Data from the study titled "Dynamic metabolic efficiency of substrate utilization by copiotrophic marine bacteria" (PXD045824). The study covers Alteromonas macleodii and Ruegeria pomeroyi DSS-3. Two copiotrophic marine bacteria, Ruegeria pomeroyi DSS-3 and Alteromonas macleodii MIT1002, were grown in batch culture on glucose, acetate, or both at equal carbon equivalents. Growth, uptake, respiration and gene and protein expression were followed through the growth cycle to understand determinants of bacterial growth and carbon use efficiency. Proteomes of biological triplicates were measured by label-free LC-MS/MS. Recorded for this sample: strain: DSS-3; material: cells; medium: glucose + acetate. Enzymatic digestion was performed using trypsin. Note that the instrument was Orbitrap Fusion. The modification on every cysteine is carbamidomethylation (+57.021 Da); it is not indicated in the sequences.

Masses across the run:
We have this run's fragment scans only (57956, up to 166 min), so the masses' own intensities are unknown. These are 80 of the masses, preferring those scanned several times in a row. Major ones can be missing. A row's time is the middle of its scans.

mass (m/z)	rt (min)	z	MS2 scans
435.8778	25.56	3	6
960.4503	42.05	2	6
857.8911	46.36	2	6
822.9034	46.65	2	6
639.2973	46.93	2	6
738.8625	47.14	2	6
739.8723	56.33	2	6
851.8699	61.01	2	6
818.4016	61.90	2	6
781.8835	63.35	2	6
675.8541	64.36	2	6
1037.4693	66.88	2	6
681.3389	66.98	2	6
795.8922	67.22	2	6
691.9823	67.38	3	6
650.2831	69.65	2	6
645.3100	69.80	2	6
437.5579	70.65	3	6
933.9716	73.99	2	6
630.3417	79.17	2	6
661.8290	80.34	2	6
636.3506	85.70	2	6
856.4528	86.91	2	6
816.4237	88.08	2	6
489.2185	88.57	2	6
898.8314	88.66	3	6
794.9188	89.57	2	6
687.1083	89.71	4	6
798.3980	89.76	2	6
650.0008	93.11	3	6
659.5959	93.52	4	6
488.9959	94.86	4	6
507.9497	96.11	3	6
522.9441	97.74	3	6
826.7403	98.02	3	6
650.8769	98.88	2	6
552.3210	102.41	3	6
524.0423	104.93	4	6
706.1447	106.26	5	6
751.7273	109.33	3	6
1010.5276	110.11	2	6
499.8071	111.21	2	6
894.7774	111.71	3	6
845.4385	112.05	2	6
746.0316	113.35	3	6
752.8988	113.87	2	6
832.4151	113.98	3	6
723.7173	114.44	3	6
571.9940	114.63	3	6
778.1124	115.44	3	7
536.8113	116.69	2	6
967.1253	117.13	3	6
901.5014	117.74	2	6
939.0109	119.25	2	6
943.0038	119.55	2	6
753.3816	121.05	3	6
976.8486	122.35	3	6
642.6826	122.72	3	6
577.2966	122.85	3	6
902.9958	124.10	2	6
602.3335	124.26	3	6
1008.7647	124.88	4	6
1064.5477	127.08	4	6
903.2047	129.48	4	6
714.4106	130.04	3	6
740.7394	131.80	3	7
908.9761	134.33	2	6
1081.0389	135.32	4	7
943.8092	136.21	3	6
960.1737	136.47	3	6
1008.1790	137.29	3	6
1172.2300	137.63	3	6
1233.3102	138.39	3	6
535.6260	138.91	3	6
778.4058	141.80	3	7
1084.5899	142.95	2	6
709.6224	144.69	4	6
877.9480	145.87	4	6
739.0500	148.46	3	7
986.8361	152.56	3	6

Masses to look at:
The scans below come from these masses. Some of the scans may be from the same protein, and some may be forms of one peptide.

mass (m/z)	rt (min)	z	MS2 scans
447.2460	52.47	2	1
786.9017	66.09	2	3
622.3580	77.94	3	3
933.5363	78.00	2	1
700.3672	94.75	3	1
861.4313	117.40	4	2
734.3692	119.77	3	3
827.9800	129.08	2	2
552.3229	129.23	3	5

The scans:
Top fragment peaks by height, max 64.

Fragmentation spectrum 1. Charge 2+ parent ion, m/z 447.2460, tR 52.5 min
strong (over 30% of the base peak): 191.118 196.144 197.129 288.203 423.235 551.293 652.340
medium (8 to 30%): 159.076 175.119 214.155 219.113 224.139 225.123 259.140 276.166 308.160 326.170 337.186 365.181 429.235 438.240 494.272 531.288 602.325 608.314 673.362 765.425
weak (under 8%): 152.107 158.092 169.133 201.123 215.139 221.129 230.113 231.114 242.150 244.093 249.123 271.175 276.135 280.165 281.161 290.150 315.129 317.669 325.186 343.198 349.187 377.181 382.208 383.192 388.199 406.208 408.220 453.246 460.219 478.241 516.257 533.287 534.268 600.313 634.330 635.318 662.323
Best hit: QLTGAFTR
P(correct): 0.99
Identified fragments: 158.092 y1-NH3; 159.076 TG internal; 175.119 y1; 197.129 LT-H2O internal; 214.155 a2; 215.139 LT internal; 221.129 FT-CO internal; 224.139 b2-H2O; 225.123 b2-NH3; 230.113 TGA internal; 231.114 FT-H2O internal; 242.150 b2; 249.123 FT internal; 259.140 y2-NH3; 276.135 GAF internal; 276.166 y2; 317.669 y6-H2O++; 325.186 b3-H2O; 326.170 b3-NH3; 343.198 b3; 377.181 TGAF internal; 382.208 b4-H2O; 383.192 b4-NH3; 406.208 y3-NH3; 423.235 y3; 438.240 prec-H2O++; 453.246 b5-H2O; 494.272 y4; 533.287 y5-H2O; 534.268 y5-NH3; 551.293 y5; 600.313 b6-H2O; 634.330 y6-H2O; 635.318 y6-NH3; 652.340 y6; 765.425 y7
Likely co-fragmented peptide: AFAAGADIR (2+, m/z 446.24): 219.113 b2; 288.203 y2; 290.150 b3; 531.288 y5; 602.325 y6; 673.362 y7

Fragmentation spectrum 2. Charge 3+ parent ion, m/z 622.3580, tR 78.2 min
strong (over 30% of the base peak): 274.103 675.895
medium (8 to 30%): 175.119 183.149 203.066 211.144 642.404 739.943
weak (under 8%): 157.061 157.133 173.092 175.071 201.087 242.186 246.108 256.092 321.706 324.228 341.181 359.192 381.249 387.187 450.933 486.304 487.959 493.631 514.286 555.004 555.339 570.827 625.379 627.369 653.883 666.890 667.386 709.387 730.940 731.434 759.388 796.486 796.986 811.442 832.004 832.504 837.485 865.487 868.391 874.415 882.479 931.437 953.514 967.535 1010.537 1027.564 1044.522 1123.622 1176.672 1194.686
Best hit: SDALKPLIGAAADRPLTR
P(correct): 0.99
Identified fragments: 175.071 a2; 175.119 y1; 183.149 PL-CO internal; 203.066 b2; 211.144 PL internal; 242.186 LK internal; 246.108 a3; 256.092 b3-H2O; 274.103 b3; 321.706 y5++; 324.228 PLI internal; 359.192 a4; 381.249 PLIG internal; 387.187 b4; 486.304 y4; 514.286 y10++; 555.004 y16+++; 555.339 y16+++ M+1; 570.827 y11++; 625.379 y5-NH3; 627.369 y12++; 642.404 y5; 666.890 y13-H2O++; 667.386 y13-NH3++; 675.895 y13++; 730.940 y14-H2O++; 731.434 y14-NH3++; 739.943 y14++; 796.486 y15++; 796.986 y15++ M+1; 811.442 y7-NH3; 832.004 y16++; 832.504 y16++ M+1; 882.479 y8-NH3; 953.514 y9-NH3; 1010.537 y10-NH3; 1027.564 y10; 1123.622 y11-NH3

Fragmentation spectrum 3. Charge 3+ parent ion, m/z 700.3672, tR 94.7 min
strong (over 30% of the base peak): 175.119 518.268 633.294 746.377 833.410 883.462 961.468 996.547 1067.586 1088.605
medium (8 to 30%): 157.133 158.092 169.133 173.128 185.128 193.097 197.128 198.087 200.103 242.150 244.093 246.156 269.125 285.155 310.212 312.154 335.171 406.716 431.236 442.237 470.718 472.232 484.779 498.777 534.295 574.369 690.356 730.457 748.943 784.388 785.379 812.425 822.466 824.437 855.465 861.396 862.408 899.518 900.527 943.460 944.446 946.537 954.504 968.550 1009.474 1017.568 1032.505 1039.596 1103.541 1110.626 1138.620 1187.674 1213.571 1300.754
Best hit: AADLREGVALAAQSIDSGQAR
P(correct): 0.99
Identified fragments: 157.133 AL-CO internal; 158.092 y1-NH3; 175.119 y1; 185.128 AL internal; 200.103 AQ internal; 246.156 y2; 406.716 b8++; 431.236 y4; 442.237 b9++; 472.232 y9-H2O++; 498.777 b10++; 518.268 y5; 534.295 b11++; 633.294 y6; 746.377 y7; 812.425 b8; 833.410 y8; 855.465 a9; 883.462 b9; 943.460 y9-H2O; 944.446 y9-NH3; 961.468 y9; 968.550 a10; 996.547 b10; 1032.505 y10; 1039.596 a11; 1067.586 b11; 1103.541 y11; 1110.626 a12; 1138.620 b12

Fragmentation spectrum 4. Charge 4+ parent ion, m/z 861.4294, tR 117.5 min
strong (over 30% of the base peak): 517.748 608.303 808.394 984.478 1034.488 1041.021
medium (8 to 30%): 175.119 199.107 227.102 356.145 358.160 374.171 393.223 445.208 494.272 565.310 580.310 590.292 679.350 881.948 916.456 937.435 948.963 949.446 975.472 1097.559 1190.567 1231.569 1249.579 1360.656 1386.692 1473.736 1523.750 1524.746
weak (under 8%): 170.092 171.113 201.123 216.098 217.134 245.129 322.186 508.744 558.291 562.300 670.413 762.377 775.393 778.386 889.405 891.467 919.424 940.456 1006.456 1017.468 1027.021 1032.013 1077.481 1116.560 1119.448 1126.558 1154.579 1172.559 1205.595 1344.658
Best hit: EVELHPEDAGLPVHPFEAIIGGTPEENATAFR
P(correct): 0.99
Identified fragments: 171.113 GL internal; 175.119 y1; 199.107 TP internal; 201.123 a2; 216.098 GGT internal; 217.134 PF-CO internal; 227.102 PE internal; 245.129 PF internal; 322.186 y2; 356.145 PEE internal; 358.160 b3; 374.171 PFE internal; 393.223 y3; 445.208 PFEA internal; 494.272 y4; 508.744 y9-H2O++; 517.748 y9++; 558.291 PFEAI internal; 565.310 y5; 580.310 a5; 590.292 b5-H2O; 608.303 b5; 679.350 y6; 762.377 b14++; 808.394 y7; 919.424 y8-H2O; 937.435 y8; 948.963 b17++; 975.472 b18-H2O++; 984.478 b18++; 1017.468 y9-NH3; 1032.013 b19-H2O++; 1034.488 y9; 1041.021 b19++; 1077.481 b10; 1097.559 b20++; 1154.579 b22++; 1172.559 b11-H2O; 1190.567 b11; 1231.569 y12-H2O; 1249.579 y12; 1344.658 y13-H2O; 1360.656 y26-H2O++; 1386.692 b13; 1523.750 b14; 1524.746 b14 M+1

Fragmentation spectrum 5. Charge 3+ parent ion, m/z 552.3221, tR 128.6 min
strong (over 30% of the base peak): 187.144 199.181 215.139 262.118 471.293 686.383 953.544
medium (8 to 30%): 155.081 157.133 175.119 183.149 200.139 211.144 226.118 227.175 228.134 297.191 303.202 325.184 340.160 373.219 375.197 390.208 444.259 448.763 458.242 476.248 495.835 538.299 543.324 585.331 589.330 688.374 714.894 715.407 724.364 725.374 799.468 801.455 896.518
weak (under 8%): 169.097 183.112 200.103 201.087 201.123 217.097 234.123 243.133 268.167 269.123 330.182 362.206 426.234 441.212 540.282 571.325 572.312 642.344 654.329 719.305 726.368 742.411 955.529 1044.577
Best hit: TIFNILGPLTNPAGVK
P(correct): 0.99
Identified fragments: 155.081 GP internal; 169.097 PA internal; 183.149 PL-CO internal; 187.144 a2; 199.181 IL-CO internal; 200.139 NI-CO internal; 211.144 PL internal; 215.139 b2; 226.118 PAG internal; 227.175 IL internal; 228.134 NI internal; 234.123 FN-CO internal; 262.118 FN internal; 268.167 LGP internal; 303.202 y3; 325.184 PAGV internal; 340.160 NPAG internal; 362.206 b3; 426.234 PLTN internal; 448.763 y9++; 458.242 b4-H2O; 471.293 y5; 476.248 b4; 571.325 b5-H2O; 572.312 b5-NH3; 585.331 y6; 589.330 b5; 686.383 y7; 742.411 b7-NH3; 799.468 y8; 896.518 y9; 953.544 y10

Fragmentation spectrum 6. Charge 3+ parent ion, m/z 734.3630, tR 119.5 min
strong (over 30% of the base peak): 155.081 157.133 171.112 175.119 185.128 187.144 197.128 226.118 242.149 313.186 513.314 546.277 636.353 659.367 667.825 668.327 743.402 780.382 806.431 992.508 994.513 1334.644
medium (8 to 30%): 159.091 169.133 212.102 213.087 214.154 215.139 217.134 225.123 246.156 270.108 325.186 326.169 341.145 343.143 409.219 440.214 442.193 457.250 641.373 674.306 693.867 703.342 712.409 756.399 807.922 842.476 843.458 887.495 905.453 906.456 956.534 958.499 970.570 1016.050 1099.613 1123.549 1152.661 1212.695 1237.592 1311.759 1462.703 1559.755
Best hit: unassigned
Seems to contain ions of: ALQLTDPGAPNMWFLHYAR (3+, m/z 734.37): 175.119 y1; 185.128 b2; 246.156 y2; 313.186 b3; 409.219 y3; 546.277 y4; 659.367 y5; 806.431 y6; 992.508 y7; 1123.549 y8; 1237.592 y9; 1334.644 y10; 1462.703 y12; 1559.755 y13

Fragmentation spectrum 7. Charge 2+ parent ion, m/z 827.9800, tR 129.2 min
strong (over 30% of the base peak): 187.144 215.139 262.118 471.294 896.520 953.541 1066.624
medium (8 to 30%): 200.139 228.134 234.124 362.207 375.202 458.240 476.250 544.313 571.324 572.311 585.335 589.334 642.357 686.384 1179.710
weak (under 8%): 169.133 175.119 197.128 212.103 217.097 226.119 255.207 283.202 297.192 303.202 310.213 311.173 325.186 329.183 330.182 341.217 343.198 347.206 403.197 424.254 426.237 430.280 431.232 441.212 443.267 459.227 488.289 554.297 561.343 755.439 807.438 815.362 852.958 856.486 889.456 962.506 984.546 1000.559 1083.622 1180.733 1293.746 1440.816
Same neutral mass as scan 5, at another charge. The peaks in common include scan 5's b4, b5, y3, y5, y6, y7, y9 and y10.
Best hit: TIFNILGPLTNPAGVK
P(correct): 0.99
Identified fragments: 187.144 a2; 197.128 b2-H2O; 200.139 NI-CO internal; 212.103 NP internal; 215.139 b2; 226.119 PAG internal; 228.134 NI internal; 234.124 FN-CO internal; 262.118 FN internal; 303.202 y3; 311.173 LTN-H2O internal; 325.186 PAGV internal; 329.183 LTN internal; 341.217 NIL internal; 362.207 b3; 375.202 IFN internal; 426.237 PLTN internal; 458.240 b4-H2O; 459.227 b4-NH3; 471.294 y5; 476.250 b4; 488.289 IFNI internal; 561.343 a5; 571.324 b5-H2O; 572.311 b5-NH3; 585.335 y6; 589.334 b5; 686.384 y7; 856.486 b8; 896.520 y9; 953.541 y10; 1066.624 y11; 1179.710 y12; 1293.746 y13; 1440.816 y14

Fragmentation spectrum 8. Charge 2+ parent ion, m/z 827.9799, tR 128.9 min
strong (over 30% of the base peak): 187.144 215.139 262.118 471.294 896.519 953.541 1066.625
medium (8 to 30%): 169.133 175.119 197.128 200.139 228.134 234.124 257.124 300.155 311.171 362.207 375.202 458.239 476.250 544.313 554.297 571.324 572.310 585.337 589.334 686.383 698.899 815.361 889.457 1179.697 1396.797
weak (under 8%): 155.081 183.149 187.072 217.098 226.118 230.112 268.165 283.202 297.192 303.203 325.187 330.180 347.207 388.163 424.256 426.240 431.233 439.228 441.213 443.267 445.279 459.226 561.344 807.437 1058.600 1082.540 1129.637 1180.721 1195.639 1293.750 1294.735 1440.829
Same precursor as scan 7 and at about the same time. Shared peaks include scan 7's y5, y6, y7, y9, y10, y11, y13 and y14.
Best hit: TIFNILGPLTNPAGVK
P(correct): 0.99
Identified fragments: 155.081 GP internal; 187.144 a2; 197.128 b2-H2O; 200.139 NI-CO internal; 215.139 b2; 226.118 PAG internal; 228.134 NI internal; 234.124 FN-CO internal; 262.118 FN internal; 268.165 LGP internal; 303.203 y3; 325.187 PAGV internal; 362.207 b3; 375.202 IFN internal; 458.239 b4-H2O; 459.226 b4-NH3; 471.294 y5; 476.250 b4; 571.324 b5-H2O; 572.310 b5-NH3; 585.337 y6; 589.334 b5; 686.383 y7; 896.519 y9; 953.541 y10; 1066.625 y11; 1293.750 y13; 1440.829 y14
Likely co-fragmented peptide: GAQMVDALADDPVAAAKEWVLNAK (3+, m/z 828.43): 257.124 b3; 388.163 b4; 445.279 y4; 1058.600 y9; 1129.637 y10; 1396.797 y13

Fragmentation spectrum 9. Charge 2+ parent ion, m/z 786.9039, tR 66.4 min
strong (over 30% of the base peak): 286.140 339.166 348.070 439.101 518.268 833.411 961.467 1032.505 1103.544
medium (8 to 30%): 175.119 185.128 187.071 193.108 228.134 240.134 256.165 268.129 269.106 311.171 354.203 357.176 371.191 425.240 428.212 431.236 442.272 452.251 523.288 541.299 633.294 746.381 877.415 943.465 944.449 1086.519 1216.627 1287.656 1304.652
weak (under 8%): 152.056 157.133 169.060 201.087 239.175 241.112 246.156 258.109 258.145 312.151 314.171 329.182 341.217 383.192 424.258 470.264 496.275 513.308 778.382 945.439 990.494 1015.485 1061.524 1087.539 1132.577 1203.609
Against scan 3, this peptide measures about 526.29 Da lighter. Shared peaks include scan 3's y4, y5, y6, y7, y8, y9, y10 and y11. Shifted by that mass: scan 3's b8 to 286.140 (b3 here), b9 to 357.176 (b4 here), b10 to 470.264 (b5 here), b11 to 541.299 (b6 here).
Best hit: EGVALAAQSIDSGQAR
P(correct): 0.99
Identified fragments: 157.133 AL-CO internal; 169.060 b2-H2O; 175.119 y1; 185.128 AL internal; 187.071 b2; 228.134 GVA internal; 246.156 y2; 256.165 ALA internal; 258.145 a3; 268.129 b3-H2O; 286.140 b3; 329.182 a4; 339.166 b4-H2O; 341.217 GVAL internal; 357.176 b4; 431.236 y4; 452.251 b5-H2O; 470.264 b5; 518.268 y5; 523.288 b6-H2O; 541.299 b6; 633.294 y6; 746.381 y7; 778.382 prec-NH3++; 833.411 y8; 943.465 y9-H2O; 944.449 y9-NH3; 961.467 y9; 1015.485 y10-NH3; 1032.505 y10; 1086.519 y11-NH3; 1103.544 y11; 1216.627 y12; 1287.656 y13

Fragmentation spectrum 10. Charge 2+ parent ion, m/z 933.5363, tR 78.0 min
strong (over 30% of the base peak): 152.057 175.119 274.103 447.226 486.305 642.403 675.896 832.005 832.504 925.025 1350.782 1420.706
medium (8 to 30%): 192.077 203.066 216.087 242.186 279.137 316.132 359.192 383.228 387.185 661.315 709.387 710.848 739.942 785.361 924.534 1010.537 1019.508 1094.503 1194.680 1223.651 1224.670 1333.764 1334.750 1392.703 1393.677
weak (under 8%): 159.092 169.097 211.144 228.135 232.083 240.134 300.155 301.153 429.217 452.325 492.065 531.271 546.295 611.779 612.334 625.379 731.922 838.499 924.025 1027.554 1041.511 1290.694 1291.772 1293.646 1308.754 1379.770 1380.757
Best hit: SDALKPLIGAAADRPLTR selected as M+1
P(correct): 0.99
Identified fragments: 175.119 y1; 203.066 b2; 211.144 PL internal; 242.186 LK internal; 274.103 b3; 300.155 DAL internal; 359.192 a4; 387.185 b4; 452.325 LKPL internal; 486.305 y4; 612.334 b6; 625.379 y5-NH3; 642.403 y5; 675.896 y13++; 739.942 y14++; 832.005 y16++; 832.504 y16++ M+1; 838.499 b8; 924.025 prec-H2O++; 924.534 prec-H2O++ M+1; 1010.537 y10-NH3; 1027.554 y10; 1223.651 b13; 1333.764 y13-NH3; 1350.782 y13; 1379.770 b14

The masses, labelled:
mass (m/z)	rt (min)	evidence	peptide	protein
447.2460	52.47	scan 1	QLTGAFTR	trpD
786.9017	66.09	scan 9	EGVALAAQSIDSGQAR	trpD
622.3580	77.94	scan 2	SDALKPLIGAAADRPLTR	trpD
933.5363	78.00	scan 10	SDALKPLIGAAADRPLTR selected as M+1	trpD
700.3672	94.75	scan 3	AADLREGVALAAQSIDSGQAR	trpD
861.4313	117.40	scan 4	EVELHPEDAGLPVHPFEAIIGGTPEENATAFR	trpD
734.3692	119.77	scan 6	no label	-
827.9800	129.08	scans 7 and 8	TIFNILGPLTNPAGVK	trpD
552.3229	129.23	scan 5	TIFNILGPLTNPAGVK	trpD

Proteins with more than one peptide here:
- Scans 1, 2, 3, 4, 5, 7, 8, 9 and 10: 6 peptides of Anthranilate phosphoribosyltransferase (trpD, Q5LRH8). These scans cover residues 2-19, 174-189, 191-198, 246-277 and 305-325 of its 339 residues.